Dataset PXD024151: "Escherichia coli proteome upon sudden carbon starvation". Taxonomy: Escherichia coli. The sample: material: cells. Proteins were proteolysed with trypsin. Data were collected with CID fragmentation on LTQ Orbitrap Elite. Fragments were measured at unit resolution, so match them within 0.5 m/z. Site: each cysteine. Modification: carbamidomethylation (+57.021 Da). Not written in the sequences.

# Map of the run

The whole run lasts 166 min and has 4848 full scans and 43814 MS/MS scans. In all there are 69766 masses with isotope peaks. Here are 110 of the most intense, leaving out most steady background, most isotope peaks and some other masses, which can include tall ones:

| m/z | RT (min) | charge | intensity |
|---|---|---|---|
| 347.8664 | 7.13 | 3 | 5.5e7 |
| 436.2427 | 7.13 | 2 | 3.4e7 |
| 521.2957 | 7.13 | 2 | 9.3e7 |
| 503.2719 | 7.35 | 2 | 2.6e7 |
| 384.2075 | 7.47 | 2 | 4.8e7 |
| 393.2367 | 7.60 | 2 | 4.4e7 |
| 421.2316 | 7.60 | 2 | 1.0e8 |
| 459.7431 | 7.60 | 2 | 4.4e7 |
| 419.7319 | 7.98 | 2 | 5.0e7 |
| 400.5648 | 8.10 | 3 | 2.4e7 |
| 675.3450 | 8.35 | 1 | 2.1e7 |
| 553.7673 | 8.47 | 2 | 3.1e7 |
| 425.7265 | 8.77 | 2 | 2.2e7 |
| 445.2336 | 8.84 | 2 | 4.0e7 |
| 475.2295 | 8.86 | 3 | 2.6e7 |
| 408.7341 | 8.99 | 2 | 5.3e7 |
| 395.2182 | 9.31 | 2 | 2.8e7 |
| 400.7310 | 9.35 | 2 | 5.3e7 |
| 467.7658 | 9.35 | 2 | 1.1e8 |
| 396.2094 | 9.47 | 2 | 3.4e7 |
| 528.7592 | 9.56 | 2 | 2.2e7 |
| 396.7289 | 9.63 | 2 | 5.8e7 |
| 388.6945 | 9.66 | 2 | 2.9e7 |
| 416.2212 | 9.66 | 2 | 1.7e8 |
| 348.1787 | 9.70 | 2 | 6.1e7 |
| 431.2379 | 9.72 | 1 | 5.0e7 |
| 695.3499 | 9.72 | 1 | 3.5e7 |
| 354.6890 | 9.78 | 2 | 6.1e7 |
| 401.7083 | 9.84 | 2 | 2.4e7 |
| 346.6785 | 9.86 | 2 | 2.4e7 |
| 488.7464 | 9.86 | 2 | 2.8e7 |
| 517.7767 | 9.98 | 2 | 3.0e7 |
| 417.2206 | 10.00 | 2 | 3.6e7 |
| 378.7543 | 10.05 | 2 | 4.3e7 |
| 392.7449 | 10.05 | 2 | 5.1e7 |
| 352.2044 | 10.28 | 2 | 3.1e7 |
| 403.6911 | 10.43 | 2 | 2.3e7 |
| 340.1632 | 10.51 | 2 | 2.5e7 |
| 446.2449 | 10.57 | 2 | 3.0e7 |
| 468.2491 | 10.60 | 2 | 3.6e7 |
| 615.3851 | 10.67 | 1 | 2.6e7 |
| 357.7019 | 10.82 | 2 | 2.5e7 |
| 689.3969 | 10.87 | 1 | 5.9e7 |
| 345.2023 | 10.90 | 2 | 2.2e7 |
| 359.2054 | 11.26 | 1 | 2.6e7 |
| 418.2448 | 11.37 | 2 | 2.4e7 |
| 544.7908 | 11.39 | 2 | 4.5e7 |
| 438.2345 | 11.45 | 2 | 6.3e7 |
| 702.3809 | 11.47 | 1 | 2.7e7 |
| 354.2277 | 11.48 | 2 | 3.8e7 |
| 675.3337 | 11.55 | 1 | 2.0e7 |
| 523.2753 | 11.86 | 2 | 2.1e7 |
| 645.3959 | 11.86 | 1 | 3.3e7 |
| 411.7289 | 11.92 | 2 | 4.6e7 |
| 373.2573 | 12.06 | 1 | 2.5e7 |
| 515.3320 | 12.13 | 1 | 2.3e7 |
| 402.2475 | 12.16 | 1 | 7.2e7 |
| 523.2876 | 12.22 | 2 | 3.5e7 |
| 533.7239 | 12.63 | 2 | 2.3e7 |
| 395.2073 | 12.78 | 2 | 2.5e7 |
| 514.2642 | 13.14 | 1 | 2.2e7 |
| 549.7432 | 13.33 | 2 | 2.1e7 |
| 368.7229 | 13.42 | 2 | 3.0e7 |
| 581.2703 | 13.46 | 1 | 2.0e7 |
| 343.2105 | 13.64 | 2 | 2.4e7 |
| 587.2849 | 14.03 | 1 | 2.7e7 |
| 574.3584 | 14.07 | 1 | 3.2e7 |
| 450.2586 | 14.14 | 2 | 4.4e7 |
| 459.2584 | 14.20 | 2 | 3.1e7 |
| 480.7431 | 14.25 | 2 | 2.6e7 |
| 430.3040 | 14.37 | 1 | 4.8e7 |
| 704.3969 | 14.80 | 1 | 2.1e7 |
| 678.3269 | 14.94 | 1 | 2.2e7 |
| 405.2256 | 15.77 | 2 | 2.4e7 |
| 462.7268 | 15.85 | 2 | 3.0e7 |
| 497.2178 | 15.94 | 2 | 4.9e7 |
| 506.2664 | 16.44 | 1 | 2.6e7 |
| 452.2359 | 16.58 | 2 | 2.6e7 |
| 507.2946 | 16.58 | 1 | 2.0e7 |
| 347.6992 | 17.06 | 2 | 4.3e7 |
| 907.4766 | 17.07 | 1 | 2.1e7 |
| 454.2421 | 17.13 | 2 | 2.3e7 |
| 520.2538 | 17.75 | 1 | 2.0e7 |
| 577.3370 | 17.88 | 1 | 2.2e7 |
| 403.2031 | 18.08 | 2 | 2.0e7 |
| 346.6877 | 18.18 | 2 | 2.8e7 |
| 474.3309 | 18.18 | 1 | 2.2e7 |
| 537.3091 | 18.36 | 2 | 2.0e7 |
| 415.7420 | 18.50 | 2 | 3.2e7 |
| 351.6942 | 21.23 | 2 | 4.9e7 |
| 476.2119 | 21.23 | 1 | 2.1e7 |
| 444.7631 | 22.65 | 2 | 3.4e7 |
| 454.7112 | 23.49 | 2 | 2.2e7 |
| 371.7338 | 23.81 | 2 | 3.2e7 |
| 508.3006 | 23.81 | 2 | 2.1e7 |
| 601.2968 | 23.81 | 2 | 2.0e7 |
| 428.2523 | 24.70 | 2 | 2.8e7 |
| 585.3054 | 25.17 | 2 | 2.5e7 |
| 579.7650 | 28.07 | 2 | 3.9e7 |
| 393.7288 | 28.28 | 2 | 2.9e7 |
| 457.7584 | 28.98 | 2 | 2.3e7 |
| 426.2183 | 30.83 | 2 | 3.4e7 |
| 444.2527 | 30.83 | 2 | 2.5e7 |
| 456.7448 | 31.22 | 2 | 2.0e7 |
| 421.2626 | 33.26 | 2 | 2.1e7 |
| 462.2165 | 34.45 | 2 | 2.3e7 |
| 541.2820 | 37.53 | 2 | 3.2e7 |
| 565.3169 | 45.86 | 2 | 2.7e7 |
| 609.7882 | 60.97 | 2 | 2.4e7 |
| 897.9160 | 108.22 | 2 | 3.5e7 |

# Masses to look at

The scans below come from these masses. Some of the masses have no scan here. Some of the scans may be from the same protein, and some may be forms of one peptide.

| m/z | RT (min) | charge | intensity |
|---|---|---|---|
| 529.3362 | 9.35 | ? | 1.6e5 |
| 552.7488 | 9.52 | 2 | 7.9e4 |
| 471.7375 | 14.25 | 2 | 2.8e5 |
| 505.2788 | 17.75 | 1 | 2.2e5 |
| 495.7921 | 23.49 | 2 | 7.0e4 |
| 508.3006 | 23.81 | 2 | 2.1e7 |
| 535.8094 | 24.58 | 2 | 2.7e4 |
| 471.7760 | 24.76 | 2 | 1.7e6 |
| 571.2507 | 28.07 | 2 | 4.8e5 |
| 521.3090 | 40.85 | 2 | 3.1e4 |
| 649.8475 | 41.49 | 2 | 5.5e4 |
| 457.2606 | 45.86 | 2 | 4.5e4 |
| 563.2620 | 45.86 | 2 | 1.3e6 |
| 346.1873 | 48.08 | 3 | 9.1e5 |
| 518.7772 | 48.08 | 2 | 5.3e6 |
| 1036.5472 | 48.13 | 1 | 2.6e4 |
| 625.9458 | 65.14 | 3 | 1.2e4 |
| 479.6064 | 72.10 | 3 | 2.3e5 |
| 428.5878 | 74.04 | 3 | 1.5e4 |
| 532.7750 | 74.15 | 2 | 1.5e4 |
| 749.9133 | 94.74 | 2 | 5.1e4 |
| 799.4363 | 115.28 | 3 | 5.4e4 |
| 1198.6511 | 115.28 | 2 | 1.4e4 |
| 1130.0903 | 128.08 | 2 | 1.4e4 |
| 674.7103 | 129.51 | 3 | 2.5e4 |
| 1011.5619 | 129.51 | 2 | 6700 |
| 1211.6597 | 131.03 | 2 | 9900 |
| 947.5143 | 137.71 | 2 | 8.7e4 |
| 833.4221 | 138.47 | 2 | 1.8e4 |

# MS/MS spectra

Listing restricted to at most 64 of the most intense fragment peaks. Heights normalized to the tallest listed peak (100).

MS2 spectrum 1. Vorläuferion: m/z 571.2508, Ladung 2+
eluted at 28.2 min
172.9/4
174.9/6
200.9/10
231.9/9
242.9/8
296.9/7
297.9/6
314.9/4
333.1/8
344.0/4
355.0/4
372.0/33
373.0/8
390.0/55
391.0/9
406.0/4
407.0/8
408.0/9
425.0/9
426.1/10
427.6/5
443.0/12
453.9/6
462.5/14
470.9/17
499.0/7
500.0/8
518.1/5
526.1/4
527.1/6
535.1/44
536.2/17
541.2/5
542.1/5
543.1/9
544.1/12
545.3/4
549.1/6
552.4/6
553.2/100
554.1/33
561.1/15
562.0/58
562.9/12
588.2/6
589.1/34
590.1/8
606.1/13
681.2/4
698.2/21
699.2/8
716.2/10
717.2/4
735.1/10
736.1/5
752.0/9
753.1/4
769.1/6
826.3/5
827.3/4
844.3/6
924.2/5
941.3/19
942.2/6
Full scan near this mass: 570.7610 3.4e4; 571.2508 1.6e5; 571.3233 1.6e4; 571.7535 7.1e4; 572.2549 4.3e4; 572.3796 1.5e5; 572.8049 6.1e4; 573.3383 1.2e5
First choice: AEN(-nh3)QYYGTGR, probability 55%; or AENQ(-nh3)YYGTGR, probability 10%
Protein: Small ribosomal subunit protein uS9 (rpsI, P0A7X5), if the peptide is right
Annotation for the first candidate:
174.9	y_1
231.9	y_2
333.1	y_3
390.0	y_4
553.2	y_5
716.2	y_6
844.3	y_7
941.3	y_8
200.9	b_2
297.9	b_3
426.1	b_4
589.1	b_5
752.0	b_6
698.2	y_6-H2O
826.3	y_7-H2O
924.2	y_8-NH3
408.0	b_4-H2O
735.1	b_6-NH3
561.1	a_5
562.0	precursor-H2O++
391.0	y_4 isotope
554.1	y_5 isotope
590.1	b_5 isotope
717.2	y_6 isotope
736.1	b_6-NH3 isotope
753.1	b_6 isotope
942.2	y_8 isotope

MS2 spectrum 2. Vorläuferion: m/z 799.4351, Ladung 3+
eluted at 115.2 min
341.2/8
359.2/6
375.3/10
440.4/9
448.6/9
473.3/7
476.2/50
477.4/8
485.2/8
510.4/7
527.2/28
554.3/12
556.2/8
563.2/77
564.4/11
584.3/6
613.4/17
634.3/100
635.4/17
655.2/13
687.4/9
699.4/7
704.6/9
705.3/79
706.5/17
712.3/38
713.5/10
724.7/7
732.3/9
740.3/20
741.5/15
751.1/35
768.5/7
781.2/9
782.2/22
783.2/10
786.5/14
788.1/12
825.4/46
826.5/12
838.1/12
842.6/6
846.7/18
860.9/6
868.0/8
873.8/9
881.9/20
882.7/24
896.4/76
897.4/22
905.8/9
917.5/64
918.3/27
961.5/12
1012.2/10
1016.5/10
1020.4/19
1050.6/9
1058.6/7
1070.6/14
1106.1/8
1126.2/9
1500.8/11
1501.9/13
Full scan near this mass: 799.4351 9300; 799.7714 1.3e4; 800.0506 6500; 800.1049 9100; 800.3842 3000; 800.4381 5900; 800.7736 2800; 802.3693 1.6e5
First choice: HIYAQVIAPNGSEVLVAASTVEK, probability 99%
Protein: Large ribosomal subunit protein uL18 (rplR, P0C020)
Annotation:
375.3	y_3
476.2	y_4
563.2	y_5
634.3	y_6
705.3	y_7
917.5	y_9
1016.5	y_10
1500.8	y_15
751.1	y_15++
786.5	y_16++
485.2	b_4
613.4	b_5
712.3	b_6
825.4	b_7
896.4	b_8
554.3	b_10++
740.3	b_14++
846.7	b_16++
881.9	b_17++
961.5	b_19++
687.4	y_7-H2O
788.1	b_15-H2O++
564.4	y_5 isotope
635.4	y_6 isotope
706.5	y_7 isotope
713.5	b_6 isotope
826.5	b_7 isotope
897.4	b_8 isotope
1501.9	y_15 isotope

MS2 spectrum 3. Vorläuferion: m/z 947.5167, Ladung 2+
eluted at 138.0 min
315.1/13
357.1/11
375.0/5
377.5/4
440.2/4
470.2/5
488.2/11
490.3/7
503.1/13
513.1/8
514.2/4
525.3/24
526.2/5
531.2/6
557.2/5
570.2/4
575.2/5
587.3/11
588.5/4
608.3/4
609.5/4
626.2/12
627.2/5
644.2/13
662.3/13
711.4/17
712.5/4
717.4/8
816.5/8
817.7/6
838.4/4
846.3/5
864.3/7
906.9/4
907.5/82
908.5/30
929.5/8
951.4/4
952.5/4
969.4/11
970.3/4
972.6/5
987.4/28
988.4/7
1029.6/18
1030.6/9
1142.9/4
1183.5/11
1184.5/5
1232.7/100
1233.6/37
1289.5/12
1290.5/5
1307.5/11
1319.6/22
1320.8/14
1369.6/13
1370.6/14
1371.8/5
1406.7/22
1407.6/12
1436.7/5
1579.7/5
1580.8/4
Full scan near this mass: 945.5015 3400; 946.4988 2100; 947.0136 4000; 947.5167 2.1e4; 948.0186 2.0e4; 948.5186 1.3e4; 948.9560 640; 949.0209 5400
First choice: STWLSSPEVPVWPLPAK, probability 99%
Protein: Anaerobic glycerol-3-phosphate dehydrogenase subunit B (glpB, P13033)
Annotation:
315.1	y_3
525.3	y_5
711.4	y_6
907.5	y_8
1232.7	y_11
1319.6	y_12
1406.7	y_13
375.0	b_3
488.2	b_4
575.2	b_5
662.3	b_6
987.4	b_9
1183.5	b_11
1369.6	b_12
1579.7	b_14
357.1	b_3-H2O
470.2	b_4-H2O
557.2	b_5-H2O
644.2	b_6-H2O
969.4	b_9-H2O
526.2	y_5 isotope
712.5	y_6 isotope
908.5	y_8 isotope
970.3	b_9-H2O isotope
988.4	b_9 isotope
1184.5	b_11 isotope
1233.6	y_11 isotope
1320.8	y_12 isotope
1370.6	b_12 isotope
1407.6	y_13 isotope
1580.8	b_14 isotope

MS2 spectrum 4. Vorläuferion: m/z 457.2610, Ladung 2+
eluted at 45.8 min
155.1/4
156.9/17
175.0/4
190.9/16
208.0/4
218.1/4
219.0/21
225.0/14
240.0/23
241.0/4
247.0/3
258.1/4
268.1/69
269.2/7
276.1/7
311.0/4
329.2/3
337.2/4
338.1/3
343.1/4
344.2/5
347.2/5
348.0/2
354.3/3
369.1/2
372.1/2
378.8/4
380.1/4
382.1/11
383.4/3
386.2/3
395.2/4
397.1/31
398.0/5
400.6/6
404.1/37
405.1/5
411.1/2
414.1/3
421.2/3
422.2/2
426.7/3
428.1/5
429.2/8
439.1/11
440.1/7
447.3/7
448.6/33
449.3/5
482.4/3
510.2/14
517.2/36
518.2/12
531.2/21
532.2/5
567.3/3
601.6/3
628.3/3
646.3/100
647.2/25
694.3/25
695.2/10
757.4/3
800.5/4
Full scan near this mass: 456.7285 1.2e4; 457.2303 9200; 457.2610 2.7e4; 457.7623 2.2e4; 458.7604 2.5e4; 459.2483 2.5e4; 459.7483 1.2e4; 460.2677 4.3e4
First choice: unidentified

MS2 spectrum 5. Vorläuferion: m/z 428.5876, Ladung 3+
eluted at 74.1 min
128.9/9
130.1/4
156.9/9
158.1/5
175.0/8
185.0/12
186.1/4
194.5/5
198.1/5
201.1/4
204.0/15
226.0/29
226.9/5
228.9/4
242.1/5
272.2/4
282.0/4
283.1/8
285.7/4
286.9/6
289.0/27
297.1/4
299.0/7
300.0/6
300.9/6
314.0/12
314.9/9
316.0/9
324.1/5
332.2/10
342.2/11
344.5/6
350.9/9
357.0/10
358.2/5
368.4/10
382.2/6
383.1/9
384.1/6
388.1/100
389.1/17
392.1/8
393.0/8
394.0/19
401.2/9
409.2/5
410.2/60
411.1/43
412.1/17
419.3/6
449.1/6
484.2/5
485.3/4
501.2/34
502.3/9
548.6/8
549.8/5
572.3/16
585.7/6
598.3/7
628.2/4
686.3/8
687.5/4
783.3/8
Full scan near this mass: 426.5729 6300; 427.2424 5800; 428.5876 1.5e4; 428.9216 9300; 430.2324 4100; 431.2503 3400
First choice: LKNELNALVNR, probability 99%
Protein: Ras-like GTPase YcjX (ycjX, P76046)
Annotation:
175.0	y_1
289.0	y_2
388.1	y_3
501.2	y_4
572.3	y_5
686.3	y_6
242.1	b_2
598.3	b_5
357.0	b_6++
783.3	b_7
392.1	b_7++
156.9	y_1-H2O
484.2	y_4-NH3
383.1	b_7-H2O++
389.1	y_3 isotope
502.3	y_4 isotope
687.5	y_6 isotope

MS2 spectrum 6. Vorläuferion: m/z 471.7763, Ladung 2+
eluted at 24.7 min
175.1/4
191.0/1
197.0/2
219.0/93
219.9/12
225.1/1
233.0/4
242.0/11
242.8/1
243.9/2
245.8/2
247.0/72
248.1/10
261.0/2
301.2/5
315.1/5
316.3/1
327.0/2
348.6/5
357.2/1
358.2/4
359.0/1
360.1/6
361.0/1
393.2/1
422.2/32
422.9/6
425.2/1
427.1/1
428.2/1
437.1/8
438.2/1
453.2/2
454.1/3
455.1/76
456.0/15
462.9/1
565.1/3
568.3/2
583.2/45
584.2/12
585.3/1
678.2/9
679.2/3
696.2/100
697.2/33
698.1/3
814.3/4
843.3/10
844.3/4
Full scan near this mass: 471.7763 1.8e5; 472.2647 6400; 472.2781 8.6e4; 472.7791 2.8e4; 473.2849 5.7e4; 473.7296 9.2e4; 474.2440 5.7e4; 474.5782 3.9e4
First choice: VFIKPGN(-nh3)GK, probability 70%
Protein: Small ribosomal subunit protein uS9 (rpsI, P0A7X5), if the peptide is right
Annotation:
301.2	y_3
455.1	y_5
583.2	y_6
696.2	y_7
348.6	y_7++
843.3	y_8
422.2	y_8++
247.0	b_2
360.1	b_3
437.1	y_5-H2O
678.2	y_7-H2O
219.0	a_2
361.0	b_3 isotope
438.2	y_5-H2O isotope
456.0	y_5 isotope
584.2	y_6 isotope
697.2	y_7 isotope
844.3	y_8 isotope

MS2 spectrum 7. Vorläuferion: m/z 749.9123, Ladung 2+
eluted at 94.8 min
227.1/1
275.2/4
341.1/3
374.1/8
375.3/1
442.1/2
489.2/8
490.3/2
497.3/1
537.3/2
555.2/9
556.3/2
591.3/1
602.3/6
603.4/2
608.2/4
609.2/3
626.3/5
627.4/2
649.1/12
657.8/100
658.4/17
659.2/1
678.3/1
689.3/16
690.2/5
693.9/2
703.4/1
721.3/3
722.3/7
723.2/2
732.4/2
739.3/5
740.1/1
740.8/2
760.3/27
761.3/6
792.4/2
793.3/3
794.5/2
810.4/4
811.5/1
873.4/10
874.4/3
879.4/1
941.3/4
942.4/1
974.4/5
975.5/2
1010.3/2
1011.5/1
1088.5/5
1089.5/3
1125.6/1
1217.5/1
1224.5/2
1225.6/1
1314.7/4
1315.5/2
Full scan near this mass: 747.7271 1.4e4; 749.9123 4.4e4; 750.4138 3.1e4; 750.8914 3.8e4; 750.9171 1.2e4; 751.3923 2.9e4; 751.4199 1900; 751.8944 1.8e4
First choice: LAPENTLASIDVGAK, probability 99%
Protein: Glycerophosphodiester phosphodiesterase, cytoplasmic (ugpQ, P10908)
Annotation:
275.2	y_3
374.1	y_4
489.2	y_5
602.3	y_6
689.3	y_7
760.3	y_8
873.4	y_9
974.4	y_10
1088.5	y_11
1314.7	y_13
657.8	y_13++
626.3	b_6
739.3	b_7
810.4	b_8
1224.5	b_12
649.1	y_13-H2O++
608.2	b_6-H2O
721.3	b_7-H2O
722.3	b_7-NH3
793.3	b_8-NH3
740.8	precursor-H2O++
375.3	y_4 isotope
490.3	y_5 isotope
603.4	y_6 isotope
627.4	b_6 isotope
690.2	y_7 isotope
723.2	b_7-NH3 isotope
740.1	b_7 isotope
761.3	y_8 isotope
794.5	b_8-NH3 isotope
811.5	b_8 isotope
874.4	y_9 isotope
975.5	y_10 isotope
1089.5	y_11 isotope
1225.6	b_12 isotope
1315.5	y_13 isotope

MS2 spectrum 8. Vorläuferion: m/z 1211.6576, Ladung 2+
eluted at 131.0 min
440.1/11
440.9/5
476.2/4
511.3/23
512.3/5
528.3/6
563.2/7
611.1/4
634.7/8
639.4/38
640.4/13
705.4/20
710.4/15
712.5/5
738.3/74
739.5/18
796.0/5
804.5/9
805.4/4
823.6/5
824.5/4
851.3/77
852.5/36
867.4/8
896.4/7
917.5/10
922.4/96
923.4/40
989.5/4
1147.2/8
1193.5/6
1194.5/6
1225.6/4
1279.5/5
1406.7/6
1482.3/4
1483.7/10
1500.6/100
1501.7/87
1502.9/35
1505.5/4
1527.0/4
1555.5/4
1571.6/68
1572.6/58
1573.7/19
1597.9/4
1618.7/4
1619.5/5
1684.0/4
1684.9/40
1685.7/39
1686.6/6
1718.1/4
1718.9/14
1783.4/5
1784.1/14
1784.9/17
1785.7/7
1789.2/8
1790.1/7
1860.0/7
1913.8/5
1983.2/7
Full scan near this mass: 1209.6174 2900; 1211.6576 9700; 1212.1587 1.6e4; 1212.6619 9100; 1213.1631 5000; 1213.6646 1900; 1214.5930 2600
Compared with scan 2, this peptide measures about 26.02 Da heavier. Recurring here: that scan's y_4, y_5, y_7, y_9 and y_15. Shifted by that mass: scan 2's b_4 to 511.3, b_6 to 738.3, b_7 to 851.3, b_8 to 922.4.
First choice: (+26)-HIYAQVIAPNGSEVLVAASTVEK, probability 85%
Protein: Large ribosomal subunit protein uL18 (rplR, P0C020)
Annotation:
476.2	y_4
563.2	y_5
705.4	y_7
804.5	y_8
917.5	y_9
1500.6	y_15
1571.6	y_16
1684.9	y_17
1784.1	y_18
1983.2	y_20
440.1	b_3
511.3	b_4
738.3	b_6
851.3	b_7
922.4	b_8
1406.7	b_13
1618.7	b_15
1718.1	b_16
1860.0	b_18
1483.7	y_15-NH3
611.1	a_5
710.4	a_6
823.6	a_7
639.4	b_5 or b_12++
512.3	b_4 isotope
739.5	b_6 isotope
805.4	y_8 isotope
852.5	b_7 isotope
923.4	b_8 isotope
1501.7	y_15 isotope
1572.6	y_16 isotope
1685.7	y_17 isotope
1784.9	y_18 isotope

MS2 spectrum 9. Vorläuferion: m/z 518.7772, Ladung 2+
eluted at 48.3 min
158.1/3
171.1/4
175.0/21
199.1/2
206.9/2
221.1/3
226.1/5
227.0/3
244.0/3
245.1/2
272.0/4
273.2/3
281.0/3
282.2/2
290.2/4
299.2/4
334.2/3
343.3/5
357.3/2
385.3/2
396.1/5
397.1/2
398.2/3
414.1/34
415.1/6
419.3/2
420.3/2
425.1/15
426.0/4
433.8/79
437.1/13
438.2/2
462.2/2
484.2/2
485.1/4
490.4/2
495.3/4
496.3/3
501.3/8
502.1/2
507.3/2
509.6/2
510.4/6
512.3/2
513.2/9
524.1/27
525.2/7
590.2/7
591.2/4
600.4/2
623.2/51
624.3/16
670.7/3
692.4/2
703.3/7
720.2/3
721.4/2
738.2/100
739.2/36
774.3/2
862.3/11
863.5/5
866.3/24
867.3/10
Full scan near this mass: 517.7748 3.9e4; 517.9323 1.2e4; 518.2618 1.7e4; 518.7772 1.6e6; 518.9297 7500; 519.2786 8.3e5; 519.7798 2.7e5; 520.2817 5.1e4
First choice: GIKDVSFDR, probability 99%
Protein: Large ribosomal subunit protein uL18 (rplR, P0C020)
Annotation:
175.0	y_1
290.2	y_2
437.1	y_3
524.1	y_4
623.2	y_5
738.2	y_6
866.3	y_7
433.8	y_7++
171.1	b_2
299.2	b_3
414.1	b_4
513.2	b_5
862.3	b_8
158.1	y_1-NH3
272.0	y_2-H2O
720.2	y_6-H2O
281.0	b_3-H2O
396.1	b_4-H2O
495.3	b_5-H2O
425.1	y_7-H2O++ or y_7-NH3++
415.1	b_4 isotope
438.2	y_3 isotope
525.2	y_4 isotope
624.3	y_5 isotope
739.2	y_6 isotope
863.5	b_8 isotope
867.3	y_7 isotope

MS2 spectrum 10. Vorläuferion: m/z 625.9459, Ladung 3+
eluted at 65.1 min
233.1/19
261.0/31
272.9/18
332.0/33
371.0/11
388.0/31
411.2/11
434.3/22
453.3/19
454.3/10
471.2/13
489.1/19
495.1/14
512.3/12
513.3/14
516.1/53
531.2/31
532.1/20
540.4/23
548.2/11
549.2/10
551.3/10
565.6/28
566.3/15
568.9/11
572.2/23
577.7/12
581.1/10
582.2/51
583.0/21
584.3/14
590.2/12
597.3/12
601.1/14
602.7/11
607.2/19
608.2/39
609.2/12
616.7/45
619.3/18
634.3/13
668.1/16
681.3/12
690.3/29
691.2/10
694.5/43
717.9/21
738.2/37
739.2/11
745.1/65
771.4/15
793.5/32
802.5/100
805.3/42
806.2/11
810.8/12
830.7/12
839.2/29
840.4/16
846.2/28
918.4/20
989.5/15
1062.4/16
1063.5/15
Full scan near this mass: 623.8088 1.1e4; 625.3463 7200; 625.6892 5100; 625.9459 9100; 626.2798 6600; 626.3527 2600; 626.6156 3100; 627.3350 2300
First choice: SGQDTEQVMEHAESATR, probability 99%
Protein: RNase E specificity factor CsrD (csrD, P13518)
Annotation:
434.3	y_4
634.3	y_6
771.4	y_7
516.1	y_9++
565.6	y_10++
694.5	y_12++
745.1	y_13++
802.5	y_14++
388.0	b_4
371.0	b_4-NH3
471.2	b_5-H2O
601.1	b_6-NH3
489.1	b_5 or b_9++

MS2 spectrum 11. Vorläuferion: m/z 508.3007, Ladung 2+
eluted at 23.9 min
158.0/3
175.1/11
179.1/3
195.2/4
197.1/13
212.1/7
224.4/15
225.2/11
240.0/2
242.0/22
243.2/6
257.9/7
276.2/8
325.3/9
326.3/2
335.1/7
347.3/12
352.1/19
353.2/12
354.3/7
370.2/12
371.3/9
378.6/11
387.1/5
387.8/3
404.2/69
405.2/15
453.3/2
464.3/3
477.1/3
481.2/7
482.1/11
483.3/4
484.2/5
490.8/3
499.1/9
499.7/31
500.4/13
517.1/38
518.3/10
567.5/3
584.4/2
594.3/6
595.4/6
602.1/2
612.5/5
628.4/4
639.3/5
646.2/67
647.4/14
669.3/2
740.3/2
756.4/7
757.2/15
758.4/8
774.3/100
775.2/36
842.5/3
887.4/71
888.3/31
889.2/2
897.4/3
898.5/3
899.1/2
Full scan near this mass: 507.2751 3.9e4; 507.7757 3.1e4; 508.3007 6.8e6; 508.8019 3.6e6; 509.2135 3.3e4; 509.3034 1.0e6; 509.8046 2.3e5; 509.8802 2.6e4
First choice: KLQELGATR, probability 99%
Protein: Large ribosomal subunit protein uL18 (rplR, P0C020)
Annotation:
175.1	y_1
276.2	y_2
347.3	y_3
404.2	y_4
517.1	y_5
646.2	y_6
774.3	y_7
887.4	y_8
242.0	b_2
370.2	b_3
669.3	b_6
740.3	b_7
158.0	y_1-NH3
387.1	y_4-NH3
756.4	y_7-H2O
757.2	y_7-NH3
378.6	y_7-H2O++
352.1	b_3-H2O
481.2	b_4-H2O
482.1	b_4-NH3
594.3	b_5-H2O
405.2	y_4 isotope
518.3	y_5 isotope
647.4	y_6 isotope
758.4	y_7-NH3 isotope
775.2	y_7 isotope
888.3	y_8 isotope

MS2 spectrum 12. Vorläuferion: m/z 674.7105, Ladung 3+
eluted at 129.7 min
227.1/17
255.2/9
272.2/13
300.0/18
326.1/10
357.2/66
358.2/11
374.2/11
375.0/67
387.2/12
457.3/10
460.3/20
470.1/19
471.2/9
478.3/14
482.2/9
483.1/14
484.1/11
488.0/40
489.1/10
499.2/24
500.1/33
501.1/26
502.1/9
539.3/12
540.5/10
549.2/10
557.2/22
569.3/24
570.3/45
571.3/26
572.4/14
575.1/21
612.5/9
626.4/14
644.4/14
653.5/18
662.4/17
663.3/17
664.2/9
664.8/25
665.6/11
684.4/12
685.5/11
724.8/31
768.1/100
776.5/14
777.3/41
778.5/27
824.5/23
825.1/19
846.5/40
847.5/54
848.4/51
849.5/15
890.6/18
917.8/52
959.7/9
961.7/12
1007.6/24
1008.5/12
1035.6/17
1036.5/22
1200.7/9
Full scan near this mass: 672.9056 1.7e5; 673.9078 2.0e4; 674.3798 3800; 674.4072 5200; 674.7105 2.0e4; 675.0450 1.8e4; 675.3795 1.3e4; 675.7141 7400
Relative to scan 3, the neutral mass is about 128.09 Da heavier. Shared peaks include that scan's b_3, b_4 and b_5. Shifted by that mass: that scan's y_5 to 653.5 (y_6 here), y_8 to 1035.6 (y_9 here).
First choice: STWLSSPEVPVWPLPAKK, probability 90%
Protein: Anaerobic glycerol-3-phosphate dehydrogenase subunit B (glpB, P13033)
Annotation:
653.5	y_6
1035.6	y_9
768.1	y_14++
824.5	y_15++
917.8	y_16++
375.0	b_3
488.0	b_4
575.1	b_5
539.3	y_5-NH3
557.2	b_5-H2O
470.1	b_4-H2O or y_8++
724.8	y_13++ or b_13-H2O++
489.1	b_4 isotope

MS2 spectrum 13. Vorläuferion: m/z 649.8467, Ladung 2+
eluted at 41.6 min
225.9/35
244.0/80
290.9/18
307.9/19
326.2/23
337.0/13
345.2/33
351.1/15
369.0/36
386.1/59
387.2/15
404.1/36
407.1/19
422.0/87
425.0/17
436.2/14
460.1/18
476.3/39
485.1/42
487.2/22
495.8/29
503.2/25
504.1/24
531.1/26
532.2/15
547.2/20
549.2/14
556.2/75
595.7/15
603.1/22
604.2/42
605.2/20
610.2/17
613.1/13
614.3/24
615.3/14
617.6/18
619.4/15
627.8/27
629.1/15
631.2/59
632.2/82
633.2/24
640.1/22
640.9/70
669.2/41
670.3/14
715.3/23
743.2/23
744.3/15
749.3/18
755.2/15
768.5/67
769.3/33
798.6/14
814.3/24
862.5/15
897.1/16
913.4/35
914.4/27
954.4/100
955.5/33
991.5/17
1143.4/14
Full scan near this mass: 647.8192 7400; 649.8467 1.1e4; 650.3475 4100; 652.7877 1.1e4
First choice: STRGEVLAVGN(-nh3)GR, probability 70%
Protein: Co-chaperonin GroES (groES, P0A6G1), if the peptide is right
Annotation:
386.1	y_4
485.1	y_5
556.2	y_6
669.2	y_7
768.5	y_8
954.4	y_10
345.2	b_3
531.1	b_5
743.2	b_7
814.3	b_8
913.4	b_9
613.1	b_6-NH3
503.2	a_5
715.3	a_7
640.9	precursor-H2O++
387.2	y_4 isotope
670.3	y_7 isotope
744.3	b_7 isotope
769.3	y_8 isotope
955.5	y_10 isotope

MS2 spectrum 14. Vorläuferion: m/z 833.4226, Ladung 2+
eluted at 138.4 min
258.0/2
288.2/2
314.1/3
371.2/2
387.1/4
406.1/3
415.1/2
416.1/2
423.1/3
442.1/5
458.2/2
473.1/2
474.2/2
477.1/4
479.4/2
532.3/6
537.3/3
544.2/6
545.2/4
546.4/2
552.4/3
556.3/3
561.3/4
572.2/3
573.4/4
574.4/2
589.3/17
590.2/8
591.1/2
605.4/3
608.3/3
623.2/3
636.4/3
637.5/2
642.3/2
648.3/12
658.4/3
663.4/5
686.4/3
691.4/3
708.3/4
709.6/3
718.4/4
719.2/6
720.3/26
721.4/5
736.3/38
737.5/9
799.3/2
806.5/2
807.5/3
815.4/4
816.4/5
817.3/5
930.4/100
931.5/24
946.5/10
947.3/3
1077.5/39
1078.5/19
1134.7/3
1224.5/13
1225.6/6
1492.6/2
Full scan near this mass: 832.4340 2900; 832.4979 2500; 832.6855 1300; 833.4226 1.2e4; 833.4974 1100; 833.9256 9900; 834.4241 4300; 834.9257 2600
First choice: AIEQFFPIGMDEIR, probability 99%
Protein: Lipopolysaccharide core biosynthesis protein WaaS (waaS, P27126)
Annotation:
288.2	y_2
532.3	y_4
663.4	y_5
720.3	y_6
930.4	y_8
1077.5	y_9
1224.5	y_10
314.1	b_3
442.1	b_4
589.3	b_5
736.3	b_6
946.5	b_8
1134.7	b_10
572.2	b_5-NH3
718.4	b_6-H2O
719.2	b_6-NH3
561.3	a_5
708.3	a_6
590.2	b_5 isotope
721.4	y_6 isotope
737.5	b_6 isotope
931.5	y_8 isotope
947.3	b_8 isotope
1078.5	y_9 isotope
1225.6	y_10 isotope

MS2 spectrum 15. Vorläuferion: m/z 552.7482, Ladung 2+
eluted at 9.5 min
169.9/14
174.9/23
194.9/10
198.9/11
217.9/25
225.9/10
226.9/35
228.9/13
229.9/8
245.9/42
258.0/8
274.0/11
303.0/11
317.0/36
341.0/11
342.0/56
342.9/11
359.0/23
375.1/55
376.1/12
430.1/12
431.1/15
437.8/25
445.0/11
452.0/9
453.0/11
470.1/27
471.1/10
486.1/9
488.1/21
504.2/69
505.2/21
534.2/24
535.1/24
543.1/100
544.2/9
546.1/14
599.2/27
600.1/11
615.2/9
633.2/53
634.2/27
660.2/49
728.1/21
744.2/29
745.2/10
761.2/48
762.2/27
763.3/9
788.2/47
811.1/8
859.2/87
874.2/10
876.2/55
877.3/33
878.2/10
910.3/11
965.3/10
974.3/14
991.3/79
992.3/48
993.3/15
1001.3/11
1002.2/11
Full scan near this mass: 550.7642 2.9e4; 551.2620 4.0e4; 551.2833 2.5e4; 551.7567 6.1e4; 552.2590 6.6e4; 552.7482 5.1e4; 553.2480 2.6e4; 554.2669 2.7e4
First choice: NMAQNDQQR, probability 99%
Protein: Anti-adapter protein IraP (iraP, P0AAP0)
Annotation:
174.9	y_1
303.0	y_2
431.1	y_3
546.1	y_4
660.2	y_5
788.2	y_6
859.2	y_7
430.1	y_7++
245.9	b_2
317.0	b_3
445.0	b_4
228.9	b_2-NH3
217.9	a_2

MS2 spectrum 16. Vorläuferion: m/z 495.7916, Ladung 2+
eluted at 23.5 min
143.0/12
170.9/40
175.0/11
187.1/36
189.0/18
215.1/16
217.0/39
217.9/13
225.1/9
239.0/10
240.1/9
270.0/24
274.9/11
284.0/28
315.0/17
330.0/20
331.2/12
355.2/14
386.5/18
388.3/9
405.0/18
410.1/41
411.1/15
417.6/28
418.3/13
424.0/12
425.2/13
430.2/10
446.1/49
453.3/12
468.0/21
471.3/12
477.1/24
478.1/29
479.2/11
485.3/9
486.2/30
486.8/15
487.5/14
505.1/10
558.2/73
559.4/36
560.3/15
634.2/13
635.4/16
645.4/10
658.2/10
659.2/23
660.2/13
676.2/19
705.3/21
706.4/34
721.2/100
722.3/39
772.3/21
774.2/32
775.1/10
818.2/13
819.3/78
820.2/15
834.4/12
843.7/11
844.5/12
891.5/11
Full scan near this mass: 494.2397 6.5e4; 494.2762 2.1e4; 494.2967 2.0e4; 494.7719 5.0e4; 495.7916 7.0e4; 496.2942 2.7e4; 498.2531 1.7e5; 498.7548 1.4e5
First choice: VGIYSRPAK, probability 99%
Protein: UPF0125 protein RatB (ratB, P52119) (or a close relative)
Annotation:
315.0	y_3
471.3	y_4
558.2	y_5
721.2	y_6
834.4	y_7
891.5	y_8
446.1	y_8++
270.0	b_3
676.2	b_6
844.5	b_8
658.2	b_6-H2O
659.2	b_6-NH3
486.8	precursor-H2O++
559.4	y_5 isotope
660.2	b_6-NH3 isotope
722.3	y_6 isotope

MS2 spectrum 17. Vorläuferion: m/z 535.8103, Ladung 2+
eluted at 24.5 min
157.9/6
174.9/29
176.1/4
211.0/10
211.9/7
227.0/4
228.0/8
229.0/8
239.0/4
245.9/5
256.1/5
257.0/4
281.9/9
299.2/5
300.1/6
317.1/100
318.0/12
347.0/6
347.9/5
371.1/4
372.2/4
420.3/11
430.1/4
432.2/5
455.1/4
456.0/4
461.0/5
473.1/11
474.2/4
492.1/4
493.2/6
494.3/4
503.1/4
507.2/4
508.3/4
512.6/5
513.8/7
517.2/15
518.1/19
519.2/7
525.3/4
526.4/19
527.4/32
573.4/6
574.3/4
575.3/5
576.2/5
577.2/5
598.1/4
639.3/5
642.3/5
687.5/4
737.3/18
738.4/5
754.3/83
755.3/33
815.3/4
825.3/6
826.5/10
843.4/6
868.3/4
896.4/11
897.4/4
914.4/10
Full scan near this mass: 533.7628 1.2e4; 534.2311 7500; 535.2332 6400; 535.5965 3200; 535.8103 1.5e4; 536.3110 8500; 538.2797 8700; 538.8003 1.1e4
First choice: RVQALADAAR, probability 99%
Protein: Large ribosomal subunit protein uL18 (rplR, P0C020)
Annotation:
174.9	y_1
317.1	y_3
432.2	y_4
503.1	y_5
815.3	y_8
914.4	y_9
256.1	b_2
455.1	b_4
639.3	b_6
754.3	b_7
825.3	b_8
896.4	b_9
157.9	y_1-NH3
229.0	y_2-NH3
299.2	y_3-H2O
598.1	y_6-H2O
239.0	b_2-NH3
737.3	b_7-NH3
868.3	a_9
738.4	b_7-NH3 isotope
755.3	b_7 isotope

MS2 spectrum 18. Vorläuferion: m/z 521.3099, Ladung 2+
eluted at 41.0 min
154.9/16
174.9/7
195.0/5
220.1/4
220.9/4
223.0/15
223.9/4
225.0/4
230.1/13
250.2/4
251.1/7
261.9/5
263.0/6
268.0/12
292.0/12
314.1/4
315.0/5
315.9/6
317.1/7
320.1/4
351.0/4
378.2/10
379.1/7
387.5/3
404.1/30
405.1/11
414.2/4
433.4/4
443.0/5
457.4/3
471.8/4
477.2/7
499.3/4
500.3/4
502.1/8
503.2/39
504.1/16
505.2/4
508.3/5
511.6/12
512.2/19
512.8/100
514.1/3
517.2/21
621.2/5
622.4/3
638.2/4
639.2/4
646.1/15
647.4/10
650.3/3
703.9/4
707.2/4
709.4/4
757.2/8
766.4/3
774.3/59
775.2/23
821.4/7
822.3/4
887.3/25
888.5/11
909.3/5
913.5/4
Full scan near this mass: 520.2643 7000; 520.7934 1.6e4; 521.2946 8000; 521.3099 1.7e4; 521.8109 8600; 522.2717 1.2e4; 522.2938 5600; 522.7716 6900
Relative to scan 11, this peptide measures about 26.02 Da heavier. The peaks in common include scan 11's y_1, y_4, y_5, y_6, y_7 and y_8. Moved by the same mass: that scan's b_2 to 268.0, b_7 to 766.4.
First choice: (+26)-KLQELGATR, probability 85%
Protein: Large ribosomal subunit protein uL18 (rplR, P0C020)
Annotation:
174.9	y_1
404.1	y_4
517.2	y_5
646.1	y_6
774.3	y_7
887.3	y_8
154.9	b_1
268.0	b_2
638.2	b_5
766.4	b_7
757.2	y_7-NH3
378.2	b_3-H2O
621.2	b_5-NH3
512.2	precursor-H2O++
405.1	y_4 isotope
775.2	y_7 isotope

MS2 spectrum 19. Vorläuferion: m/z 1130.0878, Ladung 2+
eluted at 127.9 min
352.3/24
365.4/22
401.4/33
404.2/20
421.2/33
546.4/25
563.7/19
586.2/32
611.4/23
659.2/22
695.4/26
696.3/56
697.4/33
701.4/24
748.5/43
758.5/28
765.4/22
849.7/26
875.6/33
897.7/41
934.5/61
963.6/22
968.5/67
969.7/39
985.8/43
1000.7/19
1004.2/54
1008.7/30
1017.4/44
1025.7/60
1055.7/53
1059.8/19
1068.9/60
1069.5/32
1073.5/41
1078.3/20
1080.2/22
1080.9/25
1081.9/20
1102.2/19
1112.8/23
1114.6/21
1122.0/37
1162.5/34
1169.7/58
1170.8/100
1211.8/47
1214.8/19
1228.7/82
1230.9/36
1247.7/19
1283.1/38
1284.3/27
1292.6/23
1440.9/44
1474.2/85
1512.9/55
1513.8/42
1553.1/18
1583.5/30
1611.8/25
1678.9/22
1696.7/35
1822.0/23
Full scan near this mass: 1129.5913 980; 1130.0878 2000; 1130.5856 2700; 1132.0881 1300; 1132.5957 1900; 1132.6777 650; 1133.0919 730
First choice: unknown

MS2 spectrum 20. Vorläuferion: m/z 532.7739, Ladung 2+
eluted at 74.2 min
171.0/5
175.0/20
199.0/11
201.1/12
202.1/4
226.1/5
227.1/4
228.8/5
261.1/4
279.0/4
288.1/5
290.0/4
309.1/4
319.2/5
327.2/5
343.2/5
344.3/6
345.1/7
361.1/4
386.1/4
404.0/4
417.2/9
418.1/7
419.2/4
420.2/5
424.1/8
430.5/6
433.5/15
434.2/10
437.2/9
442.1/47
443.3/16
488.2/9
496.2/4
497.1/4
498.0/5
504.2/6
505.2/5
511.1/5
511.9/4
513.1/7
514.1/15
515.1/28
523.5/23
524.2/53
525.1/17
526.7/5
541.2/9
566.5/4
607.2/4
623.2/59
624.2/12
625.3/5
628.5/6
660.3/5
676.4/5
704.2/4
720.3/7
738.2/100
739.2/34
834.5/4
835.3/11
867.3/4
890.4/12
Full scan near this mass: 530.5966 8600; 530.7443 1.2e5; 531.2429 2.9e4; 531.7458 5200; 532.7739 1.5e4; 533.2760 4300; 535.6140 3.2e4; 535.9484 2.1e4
Relative to scan 9, the neutral mass is about 27.99 Da heavier. Shared peaks include scan 9's y_1, y_2, y_3, y_4, y_5, y_6 and y_7++. Moved by the same mass: that scan's b_2 to 199.0, b_3 to 327.2, b_4 to 442.1, b_5 to 541.2, b_8 to 890.4.
First choice: (fo)-GIKDVSFDR, probability 85%
Protein: Large ribosomal subunit protein uL18 (rplR, P0C020)
Annotation:
175.0	y_1
290.0	y_2
437.2	y_3
524.2	y_4
623.2	y_5
738.2	y_6
433.5	y_7++
199.0	b_2
327.2	b_3
442.1	b_4
541.2	b_5
890.4	b_8
720.3	y_6-H2O
309.1	b_3-H2O
424.1	b_4-H2O
171.0	a_2
523.5	precursor-H2O++
443.3	b_4 isotope
525.1	y_4 isotope
624.2	y_5 isotope
739.2	y_6 isotope

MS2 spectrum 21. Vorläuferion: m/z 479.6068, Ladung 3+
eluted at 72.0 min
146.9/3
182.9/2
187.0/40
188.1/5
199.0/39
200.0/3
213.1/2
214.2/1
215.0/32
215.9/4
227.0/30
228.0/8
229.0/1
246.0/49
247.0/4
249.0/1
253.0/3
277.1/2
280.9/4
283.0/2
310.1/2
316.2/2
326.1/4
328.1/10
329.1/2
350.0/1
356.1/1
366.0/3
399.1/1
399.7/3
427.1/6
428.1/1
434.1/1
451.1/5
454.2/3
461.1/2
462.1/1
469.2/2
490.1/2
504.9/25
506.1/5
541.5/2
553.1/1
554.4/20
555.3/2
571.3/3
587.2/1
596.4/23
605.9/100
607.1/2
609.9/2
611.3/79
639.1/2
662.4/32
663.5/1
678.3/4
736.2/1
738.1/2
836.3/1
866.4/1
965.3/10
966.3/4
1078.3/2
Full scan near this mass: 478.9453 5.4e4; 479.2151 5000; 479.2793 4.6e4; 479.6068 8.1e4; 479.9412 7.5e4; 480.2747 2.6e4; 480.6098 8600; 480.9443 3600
First choice: ILEN(-nh3)GEVKPLDVK, probability 70%
Protein: Co-chaperonin GroES (groES, P0A6G1), if the peptide is right
Annotation:
146.9	y_1
246.0	y_2
571.3	y_5
399.7	y_7++
541.5	y_10++
605.9	y_11++
662.4	y_12++
227.0	b_2
639.1	b_6
596.4	b_11++
199.0	a_2
328.1	a_3

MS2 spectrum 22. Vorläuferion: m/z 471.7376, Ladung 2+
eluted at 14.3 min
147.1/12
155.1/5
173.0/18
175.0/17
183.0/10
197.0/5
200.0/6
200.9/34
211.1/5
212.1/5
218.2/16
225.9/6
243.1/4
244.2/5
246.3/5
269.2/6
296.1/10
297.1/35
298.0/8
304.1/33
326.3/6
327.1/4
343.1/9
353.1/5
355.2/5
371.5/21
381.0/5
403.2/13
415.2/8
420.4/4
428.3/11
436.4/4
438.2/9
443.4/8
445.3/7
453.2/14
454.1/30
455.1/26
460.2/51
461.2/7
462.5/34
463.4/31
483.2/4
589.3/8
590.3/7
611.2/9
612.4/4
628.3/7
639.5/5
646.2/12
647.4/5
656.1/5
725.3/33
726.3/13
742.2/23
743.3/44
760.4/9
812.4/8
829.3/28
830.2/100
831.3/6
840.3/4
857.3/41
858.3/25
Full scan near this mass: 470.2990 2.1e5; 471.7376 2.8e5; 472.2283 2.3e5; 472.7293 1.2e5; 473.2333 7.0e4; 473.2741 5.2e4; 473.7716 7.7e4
First choice: (pyro)-QANGELTAR, probability 99%
Protein: Putative dimethyl sulfoxide reductase chain YnfE (ynfE, P77374)
Annotation:
175.0	y_1
460.2	y_4
589.3	y_5
646.2	y_6
760.4	y_7
183.0	b_2
297.1	b_3
483.2	b_5
628.3	y_6-H2O
742.2	y_7-H2O
155.1	a_2
269.2	a_3
462.5	precursor-H2O++
461.2	y_4 isotope
647.4	y_6 isotope

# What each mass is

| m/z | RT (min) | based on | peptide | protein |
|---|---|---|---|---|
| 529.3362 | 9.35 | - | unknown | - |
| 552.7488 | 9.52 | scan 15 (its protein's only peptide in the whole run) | NMAQNDQQR | iraP (rests on one peptide) |
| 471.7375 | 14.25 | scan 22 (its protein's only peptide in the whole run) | (pyro)-QANGELTAR | ynfE (rests on one peptide) |
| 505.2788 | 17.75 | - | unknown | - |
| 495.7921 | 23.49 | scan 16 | VGIYSRPAK | ratB (or a close relative) |
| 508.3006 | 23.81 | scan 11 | KLQELGATR | rplR |
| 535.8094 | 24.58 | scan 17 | RVQALADAAR | rplR |
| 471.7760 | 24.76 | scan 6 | VFIKPGN(-nh3)GK (uncertain) | rpsI, if the peptide is right |
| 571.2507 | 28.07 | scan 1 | AEN(-nh3)QYYGTGR (uncertain) | rpsI, if the peptide is right |
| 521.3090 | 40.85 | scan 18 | (+26)-KLQELGATR | rplR |
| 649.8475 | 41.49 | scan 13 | STRGEVLAVGN(-nh3)GR (uncertain) | groES, if the peptide is right |
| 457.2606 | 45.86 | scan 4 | unknown | - |
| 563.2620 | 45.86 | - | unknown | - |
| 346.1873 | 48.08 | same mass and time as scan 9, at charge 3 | GIKDVSFDR | rplR |
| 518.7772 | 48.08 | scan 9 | GIKDVSFDR | rplR |
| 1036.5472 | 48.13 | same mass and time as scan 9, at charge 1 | GIKDVSFDR | rplR |
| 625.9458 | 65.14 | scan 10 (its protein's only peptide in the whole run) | SGQDTEQVMEHAESATR | csrD (rests on one peptide) |
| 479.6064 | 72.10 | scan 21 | ILEN(-nh3)GEVKPLDVK (uncertain) | groES, if the peptide is right |
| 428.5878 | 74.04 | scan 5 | LKNELNALVNR | ycjX |
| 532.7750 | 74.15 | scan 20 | (fo)-GIKDVSFDR | rplR |
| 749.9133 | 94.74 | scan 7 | LAPENTLASIDVGAK | ugpQ |
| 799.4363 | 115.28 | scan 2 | HIYAQVIAPNGSEVLVAASTVEK | rplR |
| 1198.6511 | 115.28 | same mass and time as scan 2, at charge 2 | HIYAQVIAPNGSEVLVAASTVEK | rplR |
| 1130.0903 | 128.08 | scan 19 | unknown | - |
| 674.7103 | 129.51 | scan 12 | STWLSSPEVPVWPLPAKK | glpB |
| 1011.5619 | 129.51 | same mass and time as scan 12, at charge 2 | STWLSSPEVPVWPLPAKK | glpB |
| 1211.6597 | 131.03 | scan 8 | (+26)-HIYAQVIAPNGSEVLVAASTVEK | rplR |
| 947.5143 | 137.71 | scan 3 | STWLSSPEVPVWPLPAK | glpB |
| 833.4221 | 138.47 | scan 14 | AIEQFFPIGMDEIR | waaS |

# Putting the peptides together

- Scans 2, 8, 9, 11, 17, 18 and 20: 4 peptides of Large ribosomal subunit protein uL18 (rplR, P0C020). These scans cover residues 17-25, 34-56, 86-94 and 102-111 of its 117 residues.
- Scans 3 and 12: 2 peptides of Anaerobic glycerol-3-phosphate dehydrogenase subunit B (glpB, P13033). These scans cover residues 121-138 of its 419 residues.